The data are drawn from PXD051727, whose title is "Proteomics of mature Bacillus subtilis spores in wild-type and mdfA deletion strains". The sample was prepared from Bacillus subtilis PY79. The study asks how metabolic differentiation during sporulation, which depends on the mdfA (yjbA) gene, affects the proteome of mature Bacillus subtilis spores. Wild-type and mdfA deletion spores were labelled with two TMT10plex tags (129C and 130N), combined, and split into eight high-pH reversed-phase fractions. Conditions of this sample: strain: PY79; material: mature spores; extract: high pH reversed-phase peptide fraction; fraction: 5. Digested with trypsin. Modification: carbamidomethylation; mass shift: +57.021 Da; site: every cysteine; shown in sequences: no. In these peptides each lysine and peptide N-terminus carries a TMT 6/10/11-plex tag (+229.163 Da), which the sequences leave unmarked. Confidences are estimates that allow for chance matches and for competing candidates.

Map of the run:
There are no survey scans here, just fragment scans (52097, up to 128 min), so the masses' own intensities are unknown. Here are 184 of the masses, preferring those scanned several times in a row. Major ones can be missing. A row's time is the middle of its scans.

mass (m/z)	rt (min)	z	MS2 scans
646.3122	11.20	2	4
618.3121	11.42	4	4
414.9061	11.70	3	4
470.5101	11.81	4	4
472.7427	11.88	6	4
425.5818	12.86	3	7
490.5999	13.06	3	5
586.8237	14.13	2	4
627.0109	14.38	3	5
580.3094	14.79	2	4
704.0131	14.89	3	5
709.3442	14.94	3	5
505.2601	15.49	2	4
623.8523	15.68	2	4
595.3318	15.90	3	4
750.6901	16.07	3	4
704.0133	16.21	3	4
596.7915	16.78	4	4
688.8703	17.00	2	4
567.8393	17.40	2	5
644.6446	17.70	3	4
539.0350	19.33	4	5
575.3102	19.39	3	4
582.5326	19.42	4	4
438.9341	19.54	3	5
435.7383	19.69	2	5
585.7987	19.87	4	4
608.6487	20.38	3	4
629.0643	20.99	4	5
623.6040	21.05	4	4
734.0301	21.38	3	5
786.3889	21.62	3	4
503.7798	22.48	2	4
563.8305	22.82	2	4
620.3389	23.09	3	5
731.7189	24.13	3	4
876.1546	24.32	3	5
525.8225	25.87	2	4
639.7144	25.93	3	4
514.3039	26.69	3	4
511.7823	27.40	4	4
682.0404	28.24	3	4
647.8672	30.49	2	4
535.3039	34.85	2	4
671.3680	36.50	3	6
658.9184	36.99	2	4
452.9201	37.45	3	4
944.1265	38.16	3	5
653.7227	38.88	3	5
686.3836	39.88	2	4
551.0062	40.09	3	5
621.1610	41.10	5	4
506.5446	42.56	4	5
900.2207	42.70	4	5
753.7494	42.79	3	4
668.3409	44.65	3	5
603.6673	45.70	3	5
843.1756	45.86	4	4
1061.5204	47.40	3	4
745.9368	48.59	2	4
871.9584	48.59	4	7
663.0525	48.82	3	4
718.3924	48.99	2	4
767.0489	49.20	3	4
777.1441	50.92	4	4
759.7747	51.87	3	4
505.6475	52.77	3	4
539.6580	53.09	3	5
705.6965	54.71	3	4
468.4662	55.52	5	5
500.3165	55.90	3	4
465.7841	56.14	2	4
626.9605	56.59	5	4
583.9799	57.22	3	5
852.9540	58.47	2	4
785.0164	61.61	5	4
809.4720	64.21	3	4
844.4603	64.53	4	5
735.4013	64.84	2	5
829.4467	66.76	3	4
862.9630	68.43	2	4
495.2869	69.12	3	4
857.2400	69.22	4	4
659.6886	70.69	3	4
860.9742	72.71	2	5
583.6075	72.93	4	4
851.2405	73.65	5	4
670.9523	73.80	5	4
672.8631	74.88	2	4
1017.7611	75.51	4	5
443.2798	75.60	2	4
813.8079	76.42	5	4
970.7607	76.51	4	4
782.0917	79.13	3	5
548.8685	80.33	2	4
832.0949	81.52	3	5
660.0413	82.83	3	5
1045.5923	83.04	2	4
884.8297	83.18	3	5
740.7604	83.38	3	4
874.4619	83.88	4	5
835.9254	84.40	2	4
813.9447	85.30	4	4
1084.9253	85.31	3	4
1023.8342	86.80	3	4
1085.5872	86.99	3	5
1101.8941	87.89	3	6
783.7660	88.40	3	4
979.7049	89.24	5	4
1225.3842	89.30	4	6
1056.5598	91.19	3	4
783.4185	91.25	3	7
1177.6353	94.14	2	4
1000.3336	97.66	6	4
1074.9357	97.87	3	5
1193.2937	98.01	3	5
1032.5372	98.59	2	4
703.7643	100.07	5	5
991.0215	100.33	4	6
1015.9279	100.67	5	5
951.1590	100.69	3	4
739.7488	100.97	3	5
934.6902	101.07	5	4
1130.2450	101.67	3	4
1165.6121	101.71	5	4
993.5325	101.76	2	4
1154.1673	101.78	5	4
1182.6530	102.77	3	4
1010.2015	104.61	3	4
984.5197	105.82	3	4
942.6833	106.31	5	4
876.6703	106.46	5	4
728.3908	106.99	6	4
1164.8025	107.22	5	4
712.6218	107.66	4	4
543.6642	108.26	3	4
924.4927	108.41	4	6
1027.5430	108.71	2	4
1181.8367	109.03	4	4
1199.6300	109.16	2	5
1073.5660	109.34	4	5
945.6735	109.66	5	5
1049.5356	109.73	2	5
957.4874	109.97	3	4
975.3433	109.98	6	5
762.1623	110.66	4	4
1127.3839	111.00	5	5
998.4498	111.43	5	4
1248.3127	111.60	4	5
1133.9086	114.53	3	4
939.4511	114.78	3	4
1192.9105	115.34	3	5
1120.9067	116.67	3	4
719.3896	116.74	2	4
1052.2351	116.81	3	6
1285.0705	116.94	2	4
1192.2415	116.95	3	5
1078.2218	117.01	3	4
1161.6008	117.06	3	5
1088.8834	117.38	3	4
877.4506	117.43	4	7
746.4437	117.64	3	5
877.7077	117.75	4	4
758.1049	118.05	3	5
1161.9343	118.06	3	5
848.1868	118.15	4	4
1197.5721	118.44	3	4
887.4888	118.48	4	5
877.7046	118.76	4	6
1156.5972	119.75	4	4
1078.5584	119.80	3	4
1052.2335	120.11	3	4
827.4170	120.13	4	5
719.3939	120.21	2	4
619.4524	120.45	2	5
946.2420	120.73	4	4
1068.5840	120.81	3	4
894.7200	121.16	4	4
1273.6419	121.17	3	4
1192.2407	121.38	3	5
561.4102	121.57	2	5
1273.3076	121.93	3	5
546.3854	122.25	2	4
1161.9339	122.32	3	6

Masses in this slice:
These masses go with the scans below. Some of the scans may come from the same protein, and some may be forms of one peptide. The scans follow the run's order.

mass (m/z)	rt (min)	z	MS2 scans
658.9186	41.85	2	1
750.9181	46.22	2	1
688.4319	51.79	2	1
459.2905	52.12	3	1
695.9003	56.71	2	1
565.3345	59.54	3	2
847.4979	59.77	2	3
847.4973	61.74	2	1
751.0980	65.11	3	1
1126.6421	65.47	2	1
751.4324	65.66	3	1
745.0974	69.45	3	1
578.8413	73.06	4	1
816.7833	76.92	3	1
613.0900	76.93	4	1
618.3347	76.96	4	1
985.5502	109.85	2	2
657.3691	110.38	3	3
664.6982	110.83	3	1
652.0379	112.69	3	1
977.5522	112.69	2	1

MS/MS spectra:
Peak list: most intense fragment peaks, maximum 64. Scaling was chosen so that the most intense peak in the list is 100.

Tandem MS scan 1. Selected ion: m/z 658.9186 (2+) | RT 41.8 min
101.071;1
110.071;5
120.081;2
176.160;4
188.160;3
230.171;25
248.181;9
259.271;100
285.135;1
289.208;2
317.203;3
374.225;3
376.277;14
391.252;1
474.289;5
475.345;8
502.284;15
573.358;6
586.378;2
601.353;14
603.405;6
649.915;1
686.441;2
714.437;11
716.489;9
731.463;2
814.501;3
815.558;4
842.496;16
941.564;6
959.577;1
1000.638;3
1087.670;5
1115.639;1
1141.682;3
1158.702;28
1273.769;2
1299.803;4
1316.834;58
Annotated peaks: 376.277 is y1, 475.345 is y2, 603.405 is y3, 716.489 is y4, 815.558 is y5, 1000.638 is y7, 317.203 is b1, 374.225 is b2, 502.284 is b3, 601.353 is b4, 714.437 is b5, 842.496 is b6, 941.564 is b7, 586.378 is y3-NH3, 289.208 is a1, 474.289 is a3, 573.358 is a4, 686.441 is a5, 814.501 is a6, 649.915 is prec-H2O^2, 1316.834 is prec, 101.071 is imm. Q, 230.171 is tag ion
Proposed sequence: SGQVLQVK
Confidence: 99%

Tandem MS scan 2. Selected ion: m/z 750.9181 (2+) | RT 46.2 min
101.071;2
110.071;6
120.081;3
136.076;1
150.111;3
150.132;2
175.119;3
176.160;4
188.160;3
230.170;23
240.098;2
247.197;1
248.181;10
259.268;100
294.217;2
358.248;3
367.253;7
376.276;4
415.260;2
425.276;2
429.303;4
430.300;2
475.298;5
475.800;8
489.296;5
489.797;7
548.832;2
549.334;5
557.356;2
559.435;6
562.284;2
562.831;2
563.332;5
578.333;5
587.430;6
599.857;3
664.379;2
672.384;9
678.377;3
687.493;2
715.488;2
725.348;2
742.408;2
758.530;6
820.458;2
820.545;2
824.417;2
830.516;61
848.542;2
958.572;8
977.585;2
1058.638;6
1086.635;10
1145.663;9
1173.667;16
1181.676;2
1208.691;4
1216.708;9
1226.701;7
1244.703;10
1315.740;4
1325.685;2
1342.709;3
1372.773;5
Annotated peaks: no ion series assigned
Proposed sequence: no reliable match

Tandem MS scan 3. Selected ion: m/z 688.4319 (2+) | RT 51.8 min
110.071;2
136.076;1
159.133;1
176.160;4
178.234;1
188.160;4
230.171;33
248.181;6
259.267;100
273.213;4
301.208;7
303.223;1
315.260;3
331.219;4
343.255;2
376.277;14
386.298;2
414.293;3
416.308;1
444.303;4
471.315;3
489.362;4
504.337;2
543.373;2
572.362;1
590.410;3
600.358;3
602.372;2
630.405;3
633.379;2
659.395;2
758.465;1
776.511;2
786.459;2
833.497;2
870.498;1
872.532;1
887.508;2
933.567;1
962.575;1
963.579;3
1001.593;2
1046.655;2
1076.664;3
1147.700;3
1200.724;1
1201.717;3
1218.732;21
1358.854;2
Annotated peaks: 376.277 is y1, 489.362 is y2, 590.410 is y3, 776.511 is y5, 962.575 is y7, 301.208 is b1, 414.293 is b2, 471.315 is b3, 600.358 is b4, 786.459 is b6, 887.508 is b7, 273.213 is a1, 386.298 is a2, 572.362 is a4, 758.465 is a6, 230.171 is tag ion
Proposed sequence: AIGESVTLK
Confidence: 99%

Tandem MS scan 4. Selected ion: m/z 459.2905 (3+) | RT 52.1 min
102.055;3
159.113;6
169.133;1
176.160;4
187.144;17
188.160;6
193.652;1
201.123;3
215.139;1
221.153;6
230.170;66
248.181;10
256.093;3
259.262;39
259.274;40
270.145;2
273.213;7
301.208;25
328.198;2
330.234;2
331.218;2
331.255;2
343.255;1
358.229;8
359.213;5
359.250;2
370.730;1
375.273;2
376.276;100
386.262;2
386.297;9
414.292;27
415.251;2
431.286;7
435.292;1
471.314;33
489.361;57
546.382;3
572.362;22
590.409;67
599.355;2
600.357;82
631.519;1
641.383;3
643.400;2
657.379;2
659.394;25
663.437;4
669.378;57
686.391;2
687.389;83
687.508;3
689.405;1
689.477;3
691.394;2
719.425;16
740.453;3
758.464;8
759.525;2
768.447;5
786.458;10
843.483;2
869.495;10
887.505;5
The same neutral mass as scan 3, in a different charge state and at about the same time. Recurring here: scan 3's b2, b3, b4, b6, b7, y1, y2 and y3.
Annotated peaks: 376.276 is y1, 489.361 is y2, 590.409 is y3, 689.477 is y4, 301.208 is b1, 414.292 is b2, 471.314 is b3, 600.357 is b4, 687.389 is b5, 786.458 is b6, 887.505 is b7, 359.250 is y1-NH3, 669.378 is b5-H2O, 768.447 is b6-H2O, 869.495 is b7-H2O, 273.213 is a1, 386.297 is a2, 572.362 is a4, 659.394 is a5, 758.464 is a6, 187.144 is int. TL-CO, 201.123 is int. VT, 215.139 is int. TL, 102.055 is imm. E, 230.170 is tag ion
Proposed sequence: AIGESVTLK
Confidence: 99%

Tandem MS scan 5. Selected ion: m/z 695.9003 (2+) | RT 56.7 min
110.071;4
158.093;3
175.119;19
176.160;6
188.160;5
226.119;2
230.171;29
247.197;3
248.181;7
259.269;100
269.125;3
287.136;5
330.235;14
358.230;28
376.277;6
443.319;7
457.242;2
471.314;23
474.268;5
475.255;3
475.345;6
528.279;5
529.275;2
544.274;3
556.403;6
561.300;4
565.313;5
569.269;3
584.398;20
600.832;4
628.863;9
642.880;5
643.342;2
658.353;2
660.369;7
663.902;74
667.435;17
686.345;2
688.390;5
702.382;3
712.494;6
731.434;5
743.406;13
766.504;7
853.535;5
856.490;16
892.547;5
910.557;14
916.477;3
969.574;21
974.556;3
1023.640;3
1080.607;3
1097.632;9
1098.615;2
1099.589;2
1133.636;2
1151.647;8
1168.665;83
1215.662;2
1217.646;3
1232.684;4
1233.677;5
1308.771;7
Annotated peaks: 175.119 is y1, 474.268 is y4, 561.300 is y5, 660.369 is y6, 358.230 is b1, 471.314 is b2, 584.398 is b3, 731.434 is b4, 974.556 is b7, 158.093 is y1-NH3, 287.136 is y2-NH3, 457.242 is y4-NH3, 544.274 is y5-NH3, 643.342 is y6-NH3, 743.406 is y7-CH4SO, 856.490 is y8-CH4SO, 969.574 is y9-CH4SO, 667.435 is b4-CH4SO, 766.504 is b5-CH4SO, 853.535 is b6-CH4SO, 910.557 is b7-CH4SO, 1023.640 is b8-CH4SO, 330.235 is a1, 443.319 is a2, 556.403 is a3, 663.902 is prec-CH4SO^2, 230.171 is tag ion
Proposed sequence: QLLM[Oxidation]VSGIER
Confidence: 99%

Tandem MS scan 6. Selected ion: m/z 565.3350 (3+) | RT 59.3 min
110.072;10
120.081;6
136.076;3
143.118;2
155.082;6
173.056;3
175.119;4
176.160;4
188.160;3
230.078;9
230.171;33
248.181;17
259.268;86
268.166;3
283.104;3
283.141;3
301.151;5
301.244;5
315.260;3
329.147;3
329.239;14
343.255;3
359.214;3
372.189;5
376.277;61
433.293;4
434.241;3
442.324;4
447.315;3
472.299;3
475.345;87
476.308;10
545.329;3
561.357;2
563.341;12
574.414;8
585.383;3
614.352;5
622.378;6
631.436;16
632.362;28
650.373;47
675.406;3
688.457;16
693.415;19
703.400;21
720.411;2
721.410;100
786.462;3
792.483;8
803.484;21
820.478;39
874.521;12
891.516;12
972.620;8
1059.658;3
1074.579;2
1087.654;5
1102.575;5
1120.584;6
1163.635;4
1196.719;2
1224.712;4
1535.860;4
Annotated peaks: 376.277 is y1, 475.345 is y2, 574.414 is y3, 631.436 is y4, 688.457 is y5, 803.484 is y6, 874.521 is y7, 329.239 is b1, 476.308 is b2, 563.341 is b3, 650.373 is b4, 721.410 is b5, 820.478 is b6, 891.516 is b7, 1120.584 is b10, 786.462 is y6-NH3, 545.329 is b3-H2O, 632.362 is b4-H2O, 703.400 is b5-H2O, 1102.575 is b10-H2O, 301.244 is a1, 622.378 is a4, 693.415 is a5, 792.483 is a6, 173.056 is int. N[Deamidated]G, 230.078 is int. N[Deamidated]GG, 329.147 is int. N[Deamidated]GGV, 120.081 is imm. F, 230.171 is tag ion
Proposed sequence: VFSSAVAN[Deamidated]GGVVK
Confidence: 99%

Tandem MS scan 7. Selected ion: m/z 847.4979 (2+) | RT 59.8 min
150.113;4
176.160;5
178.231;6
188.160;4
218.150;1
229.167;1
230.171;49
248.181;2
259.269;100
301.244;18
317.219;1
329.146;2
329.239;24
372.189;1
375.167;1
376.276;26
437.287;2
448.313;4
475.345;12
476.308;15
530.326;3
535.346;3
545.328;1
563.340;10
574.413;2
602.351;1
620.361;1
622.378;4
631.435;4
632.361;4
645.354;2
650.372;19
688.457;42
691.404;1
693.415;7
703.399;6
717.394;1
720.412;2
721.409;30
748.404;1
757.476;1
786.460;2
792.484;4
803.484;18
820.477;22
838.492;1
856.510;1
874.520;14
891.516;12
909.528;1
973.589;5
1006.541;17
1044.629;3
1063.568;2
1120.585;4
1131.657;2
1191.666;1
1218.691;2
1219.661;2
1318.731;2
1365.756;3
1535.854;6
The same neutral mass as scan 6, at another charge and at about the same time. Recurring here: scan 6's b10, y1, y2, y3, y4, y5, y6 and y7.
Annotated peaks: 376.276 is y1, 475.345 is y2, 574.413 is y3, 631.435 is y4, 688.457 is y5, 803.484 is y6, 874.520 is y7, 973.589 is y8, 1044.629 is y9, 1131.657 is y10, 1218.691 is y11, 1365.756 is y12, 329.239 is b1, 476.308 is b2, 563.340 is b3, 650.372 is b4, 721.409 is b5, 820.477 is b6, 891.516 is b7, 1006.541 is b8, 1063.568 is b9, 1120.585 is b10, 1219.661 is b11, 1318.731 is b12, 786.460 is y6-NH3, 545.328 is b3-H2O, 632.361 is b4-H2O, 703.399 is b5-H2O, 301.244 is a1, 448.313 is a2, 535.346 is a3, 622.378 is a4, 693.415 is a5, 792.484 is a6, 1191.666 is a11, 838.492 is prec-H2O^2, 329.146 is int. N[Deamidated]GGV, 230.171 is tag ion
Proposed sequence: VFSSAVAN[Deamidated]GGVVK
Confidence: 99%

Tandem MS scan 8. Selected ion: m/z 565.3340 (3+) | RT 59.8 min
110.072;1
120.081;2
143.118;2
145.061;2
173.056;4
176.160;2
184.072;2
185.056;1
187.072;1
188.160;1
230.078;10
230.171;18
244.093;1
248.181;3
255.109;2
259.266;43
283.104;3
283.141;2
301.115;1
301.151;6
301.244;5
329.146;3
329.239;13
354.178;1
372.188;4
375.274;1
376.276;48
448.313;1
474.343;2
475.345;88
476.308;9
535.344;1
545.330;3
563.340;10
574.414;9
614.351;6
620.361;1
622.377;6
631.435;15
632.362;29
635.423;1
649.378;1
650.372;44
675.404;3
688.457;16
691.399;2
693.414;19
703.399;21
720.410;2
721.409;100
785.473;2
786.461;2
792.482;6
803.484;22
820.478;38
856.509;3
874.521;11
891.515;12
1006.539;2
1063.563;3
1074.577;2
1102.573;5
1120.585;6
The same neutral mass as scan 7, in a different charge state and at about the same time. The peaks in common include that scan's b10, y1, y2, y3, y4, y5, y6 and y7.
Annotated peaks: 376.276 is y1, 475.345 is y2, 574.414 is y3, 631.435 is y4, 688.457 is y5, 803.484 is y6, 874.521 is y7, 329.239 is b1, 476.308 is b2, 563.340 is b3, 650.372 is b4, 721.409 is b5, 820.478 is b6, 891.515 is b7, 1006.539 is b8, 1063.563 is b9, 1120.585 is b10, 786.461 is y6-NH3, 545.330 is b3-H2O, 632.362 is b4-H2O, 703.399 is b5-H2O, 1102.573 is b10-H2O, 301.244 is a1, 448.313 is a2, 535.344 is a3, 622.377 is a4, 693.414 is a5, 792.482 is a6, 145.061 is int. N[Deamidated]G-CO, 173.056 is int. N[Deamidated]G, 187.072 is int. AN[Deamidated], 230.078 is int. N[Deamidated]GG, 244.093 is int. AN[Deamidated]G, 301.115 is int. AN[Deamidated]GG, 329.146 is int. N[Deamidated]GGV, 120.081 is imm. F, 230.171 is tag ion
Proposed sequence: VFSSAVAN[Deamidated]GGVVK
Confidence: 99%

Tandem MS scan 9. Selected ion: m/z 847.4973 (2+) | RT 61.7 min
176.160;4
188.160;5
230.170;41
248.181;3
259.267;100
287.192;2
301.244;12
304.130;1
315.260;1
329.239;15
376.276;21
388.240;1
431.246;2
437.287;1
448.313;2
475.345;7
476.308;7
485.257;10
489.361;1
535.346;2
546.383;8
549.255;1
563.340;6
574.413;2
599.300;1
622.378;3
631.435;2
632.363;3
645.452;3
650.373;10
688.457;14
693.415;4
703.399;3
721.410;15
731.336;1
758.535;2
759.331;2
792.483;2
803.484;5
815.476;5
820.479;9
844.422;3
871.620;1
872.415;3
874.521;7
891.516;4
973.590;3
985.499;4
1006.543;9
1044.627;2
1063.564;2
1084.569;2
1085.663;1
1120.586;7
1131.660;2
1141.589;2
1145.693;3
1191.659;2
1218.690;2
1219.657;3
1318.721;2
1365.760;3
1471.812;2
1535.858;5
The same neutral mass as scan 8, in a different charge state, but 2 min later. Recurring here: that scan's b10, y1, y2, y3, y4, y5, y6 and y7.
Annotated peaks: 376.276 is y1, 475.345 is y2, 574.413 is y3, 631.435 is y4, 688.457 is y5, 803.484 is y6, 874.521 is y7, 973.590 is y8, 1044.627 is y9, 1131.660 is y10, 1218.690 is y11, 1365.760 is y12, 329.239 is b1, 476.308 is b2, 563.340 is b3, 650.373 is b4, 721.410 is b5, 820.479 is b6, 891.516 is b7, 1006.543 is b8, 1063.564 is b9, 1120.586 is b10, 1219.657 is b11, 1318.721 is b12, 632.363 is b4-H2O, 703.399 is b5-H2O, 301.244 is a1, 448.313 is a2, 535.346 is a3, 622.378 is a4, 693.415 is a5, 792.483 is a6, 1191.659 is a11, 230.170 is tag ion
Proposed sequence: VFSSAVAN[Deamidated]GGVVK
Confidence: 99%

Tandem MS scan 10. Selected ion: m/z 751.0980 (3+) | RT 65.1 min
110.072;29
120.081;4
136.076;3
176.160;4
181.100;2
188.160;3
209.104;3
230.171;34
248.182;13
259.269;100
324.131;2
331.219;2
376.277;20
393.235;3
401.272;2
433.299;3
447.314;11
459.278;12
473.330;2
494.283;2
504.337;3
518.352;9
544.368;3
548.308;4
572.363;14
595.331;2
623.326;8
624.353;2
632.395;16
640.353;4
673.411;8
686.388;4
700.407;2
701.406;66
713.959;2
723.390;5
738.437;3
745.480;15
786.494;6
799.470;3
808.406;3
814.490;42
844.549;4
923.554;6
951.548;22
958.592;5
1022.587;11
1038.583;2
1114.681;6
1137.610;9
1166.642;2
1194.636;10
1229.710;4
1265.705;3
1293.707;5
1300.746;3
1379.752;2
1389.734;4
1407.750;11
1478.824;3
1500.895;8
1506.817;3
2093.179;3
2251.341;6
Annotated peaks: 376.277 is y1, 447.314 is y2, 518.352 is y3, 632.395 is y4, 745.480 is y5, 844.549 is y6, 958.592 is y7, 1114.681 is y9, 1229.710 is y10, 1300.746 is y11, 331.219 is b1, 459.278 is b3, 572.363 is b4, 701.406 is b5, 814.490 is b6, 951.548 is b7, 1022.587 is b8, 1137.610 is b9, 1194.636 is b10, 1293.707 is b11, 1407.750 is b12, 1506.817 is b13, 1389.734 is b12-H2O, 544.368 is a4, 673.411 is a5, 786.494 is a6, 923.554 is a7, 1166.642 is a10, 1265.705 is a11, 1379.752 is a12, 1478.824 is a13, 209.104 is int. HA, 324.131 is int. HAD, 110.072 is imm. H, 230.171 is tag ion
Proposed sequence: TGAIEIHADGVNVLNAAK
Confidence: 99%

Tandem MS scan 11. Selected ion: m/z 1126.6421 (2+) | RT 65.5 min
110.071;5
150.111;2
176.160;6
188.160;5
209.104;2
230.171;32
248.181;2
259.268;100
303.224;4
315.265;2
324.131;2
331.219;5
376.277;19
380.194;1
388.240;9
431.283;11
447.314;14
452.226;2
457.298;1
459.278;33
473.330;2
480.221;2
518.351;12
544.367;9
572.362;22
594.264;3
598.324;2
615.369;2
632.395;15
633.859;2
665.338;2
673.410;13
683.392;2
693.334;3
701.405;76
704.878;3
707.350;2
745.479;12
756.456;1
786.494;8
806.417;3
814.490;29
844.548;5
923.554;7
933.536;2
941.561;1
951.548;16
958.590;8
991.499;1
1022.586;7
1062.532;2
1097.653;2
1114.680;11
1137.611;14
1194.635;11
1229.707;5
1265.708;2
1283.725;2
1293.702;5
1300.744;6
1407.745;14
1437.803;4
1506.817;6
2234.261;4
Annotated peaks: 376.277 is y1, 447.314 is y2, 518.351 is y3, 632.395 is y4, 745.479 is y5, 844.548 is y6, 958.590 is y7, 1114.680 is y9, 1229.707 is y10, 1300.744 is y11, 1437.803 is y12, 331.219 is b1, 388.240 is b2, 459.278 is b3, 572.362 is b4, 701.405 is b5, 814.490 is b6, 951.548 is b7, 1022.586 is b8, 1137.611 is b9, 1194.635 is b10, 1293.702 is b11, 1407.745 is b12, 1506.817 is b13, 615.369 is y4-NH3, 941.561 is y7-NH3, 1097.653 is y9-NH3, 1283.725 is y11-NH3, 683.392 is b5-H2O, 933.536 is b7-H2O, 303.224 is a1, 431.283 is a3, 544.367 is a4, 673.410 is a5, 786.494 is a6, 923.554 is a7, 1265.708 is a11, 209.104 is int. HA, 324.131 is int. HAD, 380.194 is int. EIH, 110.071 is imm. H, 230.171 is tag ion
Proposed sequence: TGAIEIHADGVNVLNAAK at M+1
Confidence: 99%

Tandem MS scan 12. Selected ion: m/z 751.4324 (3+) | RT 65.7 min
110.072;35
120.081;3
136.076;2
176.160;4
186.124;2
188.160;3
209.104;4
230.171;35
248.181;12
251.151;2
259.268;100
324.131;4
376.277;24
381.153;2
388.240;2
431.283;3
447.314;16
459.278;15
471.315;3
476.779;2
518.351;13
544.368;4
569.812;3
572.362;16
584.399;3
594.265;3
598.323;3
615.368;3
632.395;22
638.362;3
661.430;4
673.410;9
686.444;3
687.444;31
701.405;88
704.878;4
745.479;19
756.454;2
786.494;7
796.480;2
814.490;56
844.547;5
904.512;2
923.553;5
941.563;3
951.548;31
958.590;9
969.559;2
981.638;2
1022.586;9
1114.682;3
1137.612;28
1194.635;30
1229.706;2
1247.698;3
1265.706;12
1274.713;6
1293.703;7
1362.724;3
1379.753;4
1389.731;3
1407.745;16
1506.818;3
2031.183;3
Annotated peaks: 376.277 is y1, 447.314 is y2, 518.351 is y3, 632.395 is y4, 745.479 is y5, 844.547 is y6, 958.590 is y7, 1114.682 is y9, 1229.706 is y10, 388.240 is b2, 459.278 is b3, 572.362 is b4, 701.405 is b5, 814.490 is b6, 951.548 is b7, 1022.586 is b8, 1137.612 is b9, 1194.635 is b10, 1293.703 is b11, 1407.745 is b12, 1506.818 is b13, 941.563 is y7-NH3, 796.480 is b6-H2O, 1389.731 is b12-H2O, 431.283 is a3, 544.368 is a4, 673.410 is a5, 786.494 is a6, 923.553 is a7, 1265.706 is a11, 1379.753 is a12, 209.104 is int. HA, 251.151 is int. IH, 324.131 is int. HAD, 381.153 is int. HADG, 110.072 is imm. H, 230.171 is tag ion
Proposed sequence: TGAIEIHADGVNVLNAAK at M+1
Confidence: 99%

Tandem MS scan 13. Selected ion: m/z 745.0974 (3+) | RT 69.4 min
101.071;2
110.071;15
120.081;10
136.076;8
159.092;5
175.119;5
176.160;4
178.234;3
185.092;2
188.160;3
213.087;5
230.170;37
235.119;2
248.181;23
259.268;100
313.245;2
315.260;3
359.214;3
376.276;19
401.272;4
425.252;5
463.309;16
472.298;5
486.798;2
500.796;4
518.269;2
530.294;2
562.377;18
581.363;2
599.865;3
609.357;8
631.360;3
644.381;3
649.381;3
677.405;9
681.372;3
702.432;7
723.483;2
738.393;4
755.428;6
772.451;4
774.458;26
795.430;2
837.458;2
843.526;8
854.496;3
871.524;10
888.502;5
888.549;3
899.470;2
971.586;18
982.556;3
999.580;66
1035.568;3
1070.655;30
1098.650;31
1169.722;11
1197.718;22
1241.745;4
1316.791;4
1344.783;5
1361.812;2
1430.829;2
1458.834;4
Annotated peaks: 376.276 is y1, 463.309 is y2, 562.377 is y3, 677.405 is y4, 774.458 is y5, 888.502 is y6, 1035.568 is y7, 772.451 is b5, 871.524 is b6, 999.580 is b7, 1098.650 is b8, 1197.718 is b9, 1344.783 is b10, 1458.834 is b11, 755.428 is b5-NH3, 854.496 is b6-NH3, 982.556 is b7-NH3, 843.526 is a6, 971.586 is a7, 1070.655 is a8, 1169.722 is a9, 1316.791 is a10, 1430.829 is a11, 185.092 is int. PD-CO, 213.087 is int. PD, 101.071 is imm. Q, 120.081 is imm. F, 230.170 is tag ion
Proposed sequence: DRTGIVQVVFNPDVSK at M+1
Confidence: 99%

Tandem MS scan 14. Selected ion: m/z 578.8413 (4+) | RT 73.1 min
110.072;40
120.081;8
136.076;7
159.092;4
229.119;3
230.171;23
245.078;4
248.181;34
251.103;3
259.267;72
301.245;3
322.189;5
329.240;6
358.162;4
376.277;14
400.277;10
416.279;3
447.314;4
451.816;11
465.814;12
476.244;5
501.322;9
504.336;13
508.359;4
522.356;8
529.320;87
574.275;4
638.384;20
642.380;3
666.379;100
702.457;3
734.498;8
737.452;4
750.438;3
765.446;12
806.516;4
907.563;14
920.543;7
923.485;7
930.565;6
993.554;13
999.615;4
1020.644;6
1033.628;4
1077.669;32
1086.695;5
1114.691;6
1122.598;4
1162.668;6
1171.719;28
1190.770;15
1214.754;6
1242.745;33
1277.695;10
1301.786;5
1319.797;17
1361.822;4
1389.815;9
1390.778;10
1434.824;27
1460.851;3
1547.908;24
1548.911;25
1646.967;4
Annotated peaks: 376.277 is y1, 447.314 is y2, 504.336 is y3, 702.457 is b2, 930.565 is b4, 1114.691 is b6, 1171.719 is b7, 1242.745 is b8, 1389.815 is b9, 1460.851 is b10, 1086.695 is a6, 1214.754 is a8, 1361.822 is a9, 120.081 is imm. F, 136.076 is imm. Y, 230.171 is tag ion
Proposed sequence: KDIDALGAFAANYGAK
Confidence: 90%

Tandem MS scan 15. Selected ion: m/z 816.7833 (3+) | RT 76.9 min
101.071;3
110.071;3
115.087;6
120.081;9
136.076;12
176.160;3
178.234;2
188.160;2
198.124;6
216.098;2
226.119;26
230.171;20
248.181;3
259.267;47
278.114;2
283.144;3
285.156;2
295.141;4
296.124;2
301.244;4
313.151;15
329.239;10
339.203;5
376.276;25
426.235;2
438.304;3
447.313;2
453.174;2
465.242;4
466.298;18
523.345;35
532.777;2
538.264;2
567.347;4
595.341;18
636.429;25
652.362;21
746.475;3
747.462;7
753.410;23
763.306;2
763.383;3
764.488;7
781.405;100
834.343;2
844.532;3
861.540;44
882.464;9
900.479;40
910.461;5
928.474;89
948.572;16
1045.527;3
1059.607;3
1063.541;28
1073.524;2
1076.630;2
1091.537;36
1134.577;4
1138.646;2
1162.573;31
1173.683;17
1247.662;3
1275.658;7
Annotated peaks: 376.276 is y1, 523.345 is y2, 636.429 is y3, 764.488 is y4, 861.540 is y5, 948.572 is y6, 1076.630 is y7, 1173.683 is y8, 329.239 is b1, 466.298 is b2, 595.341 is b3, 652.362 is b4, 781.405 is b5, 928.474 is b6, 1091.537 is b7, 1162.573 is b8, 1275.658 is b9, 746.475 is y4-H2O, 747.462 is y4-NH3, 1059.607 is y7-NH3, 910.461 is b6-H2O, 1073.524 is b7-H2O, 301.244 is a1, 438.304 is a2, 567.347 is a3, 753.410 is a5, 900.479 is a6, 1063.541 is a7, 1134.577 is a8, 1247.662 is a9, 198.124 is int. PQ-CO, 216.098 is int. QS, 226.119 is int. PQ, 295.141 is int. PQS-H2O, 313.151 is int. PQS, 339.203 is int. LPQ, 426.235 is int. LPQS, 453.174 is int. HEGE, 538.264 is int. PQSPQ, 101.071 is imm. Q, 110.071 is imm. H, 120.081 is imm. F, 136.076 is imm. Y, 230.171 is tag ion
Proposed sequence: VHEGEFYALPQSPQLFK
Confidence: 99%

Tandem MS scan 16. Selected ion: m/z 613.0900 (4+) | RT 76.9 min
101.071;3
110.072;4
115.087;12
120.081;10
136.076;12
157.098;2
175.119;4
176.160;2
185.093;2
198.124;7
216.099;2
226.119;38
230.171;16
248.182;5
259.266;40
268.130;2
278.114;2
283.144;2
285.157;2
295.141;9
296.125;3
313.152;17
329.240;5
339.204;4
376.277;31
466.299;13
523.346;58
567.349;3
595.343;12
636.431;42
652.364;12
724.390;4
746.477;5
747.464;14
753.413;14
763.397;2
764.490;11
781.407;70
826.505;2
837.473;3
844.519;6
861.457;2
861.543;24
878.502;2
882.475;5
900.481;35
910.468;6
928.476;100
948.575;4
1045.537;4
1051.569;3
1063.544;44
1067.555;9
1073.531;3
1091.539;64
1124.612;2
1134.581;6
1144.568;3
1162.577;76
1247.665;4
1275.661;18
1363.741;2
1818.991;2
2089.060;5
Annotated peaks: 376.277 is y1, 523.346 is y2, 636.431 is y3, 764.490 is y4, 861.543 is y5, 948.575 is y6, 329.240 is b1, 466.299 is b2, 595.343 is b3, 652.364 is b4, 781.407 is b5, 928.476 is b6, 1091.539 is b7, 1162.577 is b8, 1275.661 is b9, 746.477 is y4-H2O, 747.464 is y4-NH3, 844.519 is y5-NH3, 763.397 is b5-H2O, 910.468 is b6-H2O, 1073.531 is b7-H2O, 1144.568 is b8-H2O, 567.349 is a3, 753.413 is a5, 900.481 is a6, 1063.544 is a7, 1134.581 is a8, 1247.665 is a9, 157.098 is int. SP-CO, 185.093 is int. SP, 198.124 is int. PQ-CO, 216.099 is int. QS, 226.119 is int. PQ, 295.141 is int. PQS-H2O, 313.152 is int. PQS, 339.204 is int. LPQ, 101.071 is imm. Q, 110.072 is imm. H, 120.081 is imm. F, 136.076 is imm. Y, 230.171 is tag ion
Proposed sequence: VHEGEFYALPQSPQLFK at M+1
Confidence: 99%

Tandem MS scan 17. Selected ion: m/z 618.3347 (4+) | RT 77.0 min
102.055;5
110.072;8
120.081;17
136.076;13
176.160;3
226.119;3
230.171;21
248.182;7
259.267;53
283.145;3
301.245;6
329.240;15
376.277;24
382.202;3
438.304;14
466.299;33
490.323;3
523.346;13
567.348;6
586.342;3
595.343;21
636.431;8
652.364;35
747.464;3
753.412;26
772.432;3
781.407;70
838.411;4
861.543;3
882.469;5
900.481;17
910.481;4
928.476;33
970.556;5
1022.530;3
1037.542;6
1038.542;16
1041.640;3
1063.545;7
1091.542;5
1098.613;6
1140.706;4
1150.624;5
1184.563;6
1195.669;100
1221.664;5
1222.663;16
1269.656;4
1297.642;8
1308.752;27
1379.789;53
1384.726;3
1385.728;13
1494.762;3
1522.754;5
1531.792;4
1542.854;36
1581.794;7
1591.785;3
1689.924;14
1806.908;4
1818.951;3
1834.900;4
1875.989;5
Annotated peaks: no ion series assigned
Proposed sequence: unidentified

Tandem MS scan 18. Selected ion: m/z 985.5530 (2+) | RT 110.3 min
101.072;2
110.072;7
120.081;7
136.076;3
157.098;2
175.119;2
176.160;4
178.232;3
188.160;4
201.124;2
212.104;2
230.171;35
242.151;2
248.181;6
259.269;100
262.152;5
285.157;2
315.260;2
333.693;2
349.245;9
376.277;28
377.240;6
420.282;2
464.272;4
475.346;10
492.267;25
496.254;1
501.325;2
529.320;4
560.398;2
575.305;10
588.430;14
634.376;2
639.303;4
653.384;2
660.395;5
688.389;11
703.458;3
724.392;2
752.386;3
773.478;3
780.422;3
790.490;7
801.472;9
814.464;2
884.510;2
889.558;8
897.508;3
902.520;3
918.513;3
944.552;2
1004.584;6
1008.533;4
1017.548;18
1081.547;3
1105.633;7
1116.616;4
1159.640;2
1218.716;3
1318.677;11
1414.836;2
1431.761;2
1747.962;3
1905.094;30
Annotated peaks: 376.277 is y1, 475.346 is y2, 588.430 is y3, 703.458 is y4, 790.490 is y5, 889.558 is y6, 1004.584 is y7, 1105.633 is y8, 1218.716 is y9, 377.240 is b1, 492.267 is b2, 639.303 is b3, 752.386 is b4, 1081.547 is b7, 1414.836 is y11-CH4SO, 575.305 is b3-CH4SO, 688.389 is b4-CH4SO, 801.472 is b5-CH4SO, 902.520 is b6-CH4SO, 1017.548 is b7-CH4SO, 1116.616 is b8-CH4SO, 1318.677 is b10-CH4SO, 1431.761 is b11-CH4SO, 349.245 is a1, 464.272 is a2, 724.392 is a4, 120.081 is imm. F, 230.171 is tag ion
Proposed sequence: FDM[Oxidation]LLTDVSDIVK
Confidence: 99%

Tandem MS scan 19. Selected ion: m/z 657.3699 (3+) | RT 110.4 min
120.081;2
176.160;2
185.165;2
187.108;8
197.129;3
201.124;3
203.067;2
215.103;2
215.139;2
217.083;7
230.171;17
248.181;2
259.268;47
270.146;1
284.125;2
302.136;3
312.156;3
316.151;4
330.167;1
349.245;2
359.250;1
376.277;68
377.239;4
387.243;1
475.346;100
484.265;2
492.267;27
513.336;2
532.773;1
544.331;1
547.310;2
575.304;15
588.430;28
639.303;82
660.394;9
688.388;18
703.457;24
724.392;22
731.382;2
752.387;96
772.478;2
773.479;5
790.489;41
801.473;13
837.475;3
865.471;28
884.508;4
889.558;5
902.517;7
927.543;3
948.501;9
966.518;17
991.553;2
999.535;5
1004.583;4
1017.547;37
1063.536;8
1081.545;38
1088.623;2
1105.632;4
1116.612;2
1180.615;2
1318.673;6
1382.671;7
The same neutral mass as scan 18, in a different charge state and at about the same time. The peaks in common include scan 18's y1, y2, y3, y4, y5, y6, y7 and y8.
Annotated peaks: 376.277 is y1, 475.346 is y2, 588.430 is y3, 703.457 is y4, 790.489 is y5, 889.558 is y6, 1004.583 is y7, 1105.632 is y8, 377.239 is b1, 492.267 is b2, 639.303 is b3, 752.387 is b4, 865.471 is b5, 966.518 is b6, 1081.545 is b7, 1180.615 is b8, 1382.671 is b10, 359.250 is y1-NH3, 772.478 is y5-H2O, 575.304 is b3-CH4SO, 688.388 is b4-CH4SO, 801.473 is b5-CH4SO, 902.517 is b6-CH4SO, 948.501 is b6-H2O, 1017.547 is b7-CH4SO, 1063.536 is b7-H2O, 1116.612 is b8-CH4SO, 1318.673 is b10-CH4SO, 349.245 is a1, 724.392 is a4, 837.475 is a5, 187.108 is int. VS, 197.129 is int. LT-H2O, 203.067 is int. SD, 215.103 is int. DV, 215.139 is int. LT, 217.083 is int. TD, 284.125 is int. DVS-H2O, 302.136 is int. DVS, 312.156 is int. LTD-H2O, 316.151 is int. TDV, 330.167 is int. LTD, 120.081 is imm. F, 230.171 is tag ion
Proposed sequence: FDM[Oxidation]LLTDVSDIVK
Confidence: 99%

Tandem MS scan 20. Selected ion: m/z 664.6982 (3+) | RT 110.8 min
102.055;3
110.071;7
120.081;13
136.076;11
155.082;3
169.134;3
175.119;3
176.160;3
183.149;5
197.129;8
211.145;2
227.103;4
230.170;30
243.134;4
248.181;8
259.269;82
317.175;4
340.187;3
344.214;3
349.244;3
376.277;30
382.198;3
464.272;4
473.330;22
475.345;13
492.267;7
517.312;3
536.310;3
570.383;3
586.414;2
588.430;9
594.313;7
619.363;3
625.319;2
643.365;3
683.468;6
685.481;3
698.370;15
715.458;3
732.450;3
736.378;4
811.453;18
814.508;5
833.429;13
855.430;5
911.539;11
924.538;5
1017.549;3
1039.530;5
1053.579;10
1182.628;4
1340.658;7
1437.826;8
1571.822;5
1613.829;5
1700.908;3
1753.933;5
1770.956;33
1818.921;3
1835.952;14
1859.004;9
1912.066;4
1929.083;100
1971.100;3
Annotated peaks: 376.277 is y1, 475.345 is y2, 588.430 is y3, 911.539 is y6, 492.267 is b2, 1017.549 is b7-CH4SO, 1340.658 is b10-CH4SO, 349.244 is a1, 464.272 is a2, 643.365 is prec-CH4SO^3, 120.081 is imm. F, 230.170 is tag ion
Proposed sequence: FDM[Oxidation]LLTDVSDIVK with a sodium ion in place of a proton (+21.982 Da); the site is not settled
Confidence: 40%

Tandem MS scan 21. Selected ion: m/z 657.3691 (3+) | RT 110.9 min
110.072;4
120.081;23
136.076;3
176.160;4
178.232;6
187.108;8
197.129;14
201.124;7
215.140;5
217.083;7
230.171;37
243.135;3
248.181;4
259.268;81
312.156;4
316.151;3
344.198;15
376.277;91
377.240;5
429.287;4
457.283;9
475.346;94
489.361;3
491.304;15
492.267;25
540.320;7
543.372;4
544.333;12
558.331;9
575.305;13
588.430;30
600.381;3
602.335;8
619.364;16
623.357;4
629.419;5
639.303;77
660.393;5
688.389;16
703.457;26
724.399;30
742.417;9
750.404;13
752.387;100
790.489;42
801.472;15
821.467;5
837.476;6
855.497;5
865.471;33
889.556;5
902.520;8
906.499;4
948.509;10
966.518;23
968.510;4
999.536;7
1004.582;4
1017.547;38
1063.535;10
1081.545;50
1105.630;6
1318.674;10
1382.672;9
Same precursor as scan 19. Recurring here: scan 19's y1, y2, y3, y4, y5, y6, y7 and y8.
Annotated peaks: 376.277 is y1, 475.346 is y2, 588.430 is y3, 703.457 is y4, 790.489 is y5, 889.556 is y6, 1004.582 is y7, 1105.630 is y8, 377.240 is b1, 492.267 is b2, 639.303 is b3, 752.387 is b4, 865.471 is b5, 966.518 is b6, 1081.545 is b7, 1382.672 is b10, 575.305 is b3-CH4SO, 688.389 is b4-CH4SO, 801.472 is b5-CH4SO, 902.520 is b6-CH4SO, 948.509 is b6-H2O, 1017.547 is b7-CH4SO, 1063.535 is b7-H2O, 1318.674 is b10-CH4SO, 837.476 is a5, 187.108 is int. VS, 197.129 is int. LT-H2O, 215.140 is int. LT, 217.083 is int. TD, 316.151 is int. TDV, 120.081 is imm. F, 230.171 is tag ion
Proposed sequence: FDM[Oxidation]LLTDVSDIVK
Confidence: 99%

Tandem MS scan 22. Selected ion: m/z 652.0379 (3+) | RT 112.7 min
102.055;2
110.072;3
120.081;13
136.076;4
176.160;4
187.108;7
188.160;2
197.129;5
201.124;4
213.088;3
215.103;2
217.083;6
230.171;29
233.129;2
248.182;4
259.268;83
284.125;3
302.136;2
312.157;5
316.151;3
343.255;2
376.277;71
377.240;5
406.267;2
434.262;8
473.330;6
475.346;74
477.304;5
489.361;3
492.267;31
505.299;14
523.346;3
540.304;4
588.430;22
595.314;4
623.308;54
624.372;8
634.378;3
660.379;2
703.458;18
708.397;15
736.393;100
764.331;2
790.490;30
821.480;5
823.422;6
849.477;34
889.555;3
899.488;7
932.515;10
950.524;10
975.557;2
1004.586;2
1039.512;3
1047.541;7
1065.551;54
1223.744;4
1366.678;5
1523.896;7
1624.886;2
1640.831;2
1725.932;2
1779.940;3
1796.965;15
Relative to scan 21, the neutral mass is about 15.99 Da lighter. Recurring here: that scan's b2, y1, y2, y3, y4, y5, y6 and y7. Shifted by that mass: that scan's b3 to 623.308, b4 to 736.393, b5 to 849.477, b6 to 950.524, b7 to 1065.551.
Annotated peaks: 376.277 is y1, 475.346 is y2, 588.430 is y3, 703.458 is y4, 790.490 is y5, 889.555 is y6, 1004.586 is y7, 377.240 is b1, 492.267 is b2, 623.308 is b3, 736.393 is b4, 849.477 is b5, 950.524 is b6, 1065.551 is b7, 1366.678 is b10, 932.515 is b6-H2O, 1047.541 is b7-H2O, 595.314 is a3, 708.397 is a4, 821.480 is a5, 187.108 is int. VS, 215.103 is int. DV, 217.083 is int. TD, 284.125 is int. DVS-H2O, 302.136 is int. DVS, 316.151 is int. TDV, 120.081 is imm. F, 230.171 is tag ion
Proposed sequence: FDMLLTDVSDIVK
Confidence: 99%

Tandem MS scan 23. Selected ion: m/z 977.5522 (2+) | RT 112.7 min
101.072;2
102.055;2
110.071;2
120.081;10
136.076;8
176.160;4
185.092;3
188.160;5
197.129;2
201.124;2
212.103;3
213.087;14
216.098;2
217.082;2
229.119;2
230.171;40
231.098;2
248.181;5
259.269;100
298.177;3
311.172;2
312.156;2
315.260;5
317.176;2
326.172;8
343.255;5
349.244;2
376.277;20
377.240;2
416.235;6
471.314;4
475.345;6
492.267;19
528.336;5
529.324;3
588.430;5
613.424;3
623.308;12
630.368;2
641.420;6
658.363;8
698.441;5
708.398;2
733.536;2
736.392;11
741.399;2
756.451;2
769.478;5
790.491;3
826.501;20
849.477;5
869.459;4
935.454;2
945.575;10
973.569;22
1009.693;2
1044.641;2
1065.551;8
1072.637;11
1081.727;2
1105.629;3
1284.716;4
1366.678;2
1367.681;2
Same neutral mass as scan 22, at another charge and at about the same time. Recurring here: that scan's b4, b5, b7, b10, y1, y2, y3 and y5.
Annotated peaks: 376.277 is y1, 475.345 is y2, 588.430 is y3, 790.491 is y5, 1105.629 is y8, 377.240 is b1, 492.267 is b2, 623.308 is b3, 736.392 is b4, 849.477 is b5, 1065.551 is b7, 1366.678 is b10, 349.244 is a1, 708.398 is a4, 120.081 is imm. F, 230.171 is tag ion, 1367.681 is b10 iso1
Proposed sequence: FDMLLTDVSDIVK
Confidence: 99%

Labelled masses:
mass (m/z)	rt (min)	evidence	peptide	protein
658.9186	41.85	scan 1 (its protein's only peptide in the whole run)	SGQVLQVK	minC (rests on one peptide)
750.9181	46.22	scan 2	unlabelled	-
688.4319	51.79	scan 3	AIGESVTLK	aspS
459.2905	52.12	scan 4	AIGESVTLK	aspS
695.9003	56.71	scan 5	QLLM[Oxidation]VSGIER	aspS
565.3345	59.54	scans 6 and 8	VFSSAVAN[Deamidated]GGVVK	aspS
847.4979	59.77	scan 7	VFSSAVAN[Deamidated]GGVVK	aspS
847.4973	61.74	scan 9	VFSSAVAN[Deamidated]GGVVK	aspS
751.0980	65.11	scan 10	TGAIEIHADGVNVLNAAK	aspS
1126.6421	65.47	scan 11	TGAIEIHADGVNVLNAAK at M+1	aspS
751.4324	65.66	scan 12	TGAIEIHADGVNVLNAAK at M+1	aspS
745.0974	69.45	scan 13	DRTGIVQVVFNPDVSK at M+1	aspS
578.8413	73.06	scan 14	KDIDALGAFAANYGAK	aspS
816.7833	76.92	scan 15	VHEGEFYALPQSPQLFK	aspS
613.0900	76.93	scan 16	VHEGEFYALPQSPQLFK at M+1	aspS
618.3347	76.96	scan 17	unlabelled	-
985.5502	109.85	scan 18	FDM[Oxidation]LLTDVSDIVK	aspS
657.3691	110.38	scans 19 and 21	FDM[Oxidation]LLTDVSDIVK	aspS
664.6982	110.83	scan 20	FDM[Oxidation]LLTDVSDIVK with a sodium ion in place of a proton (+21.982 Da) (unlocalised) (only a guess)	aspS, if the peptide is right
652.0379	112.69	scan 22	FDMLLTDVSDIVK	aspS
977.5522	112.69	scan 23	FDMLLTDVSDIVK	aspS

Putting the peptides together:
- Scans 3, 4, 5, 6, 7, 8, 9, 10, 11, 12, 13, 14, 15, 16, 18, 19, 21, 22 and 23: 8 peptides of Aspartate--tRNA(Asp/Asn) ligase (aspS, O32038). These scans cover residues 15-23, 42-57, 92-109, 188-214, 295-307, 313-325 and 339-354 of its 592 residues. Scan 20 may belong here too.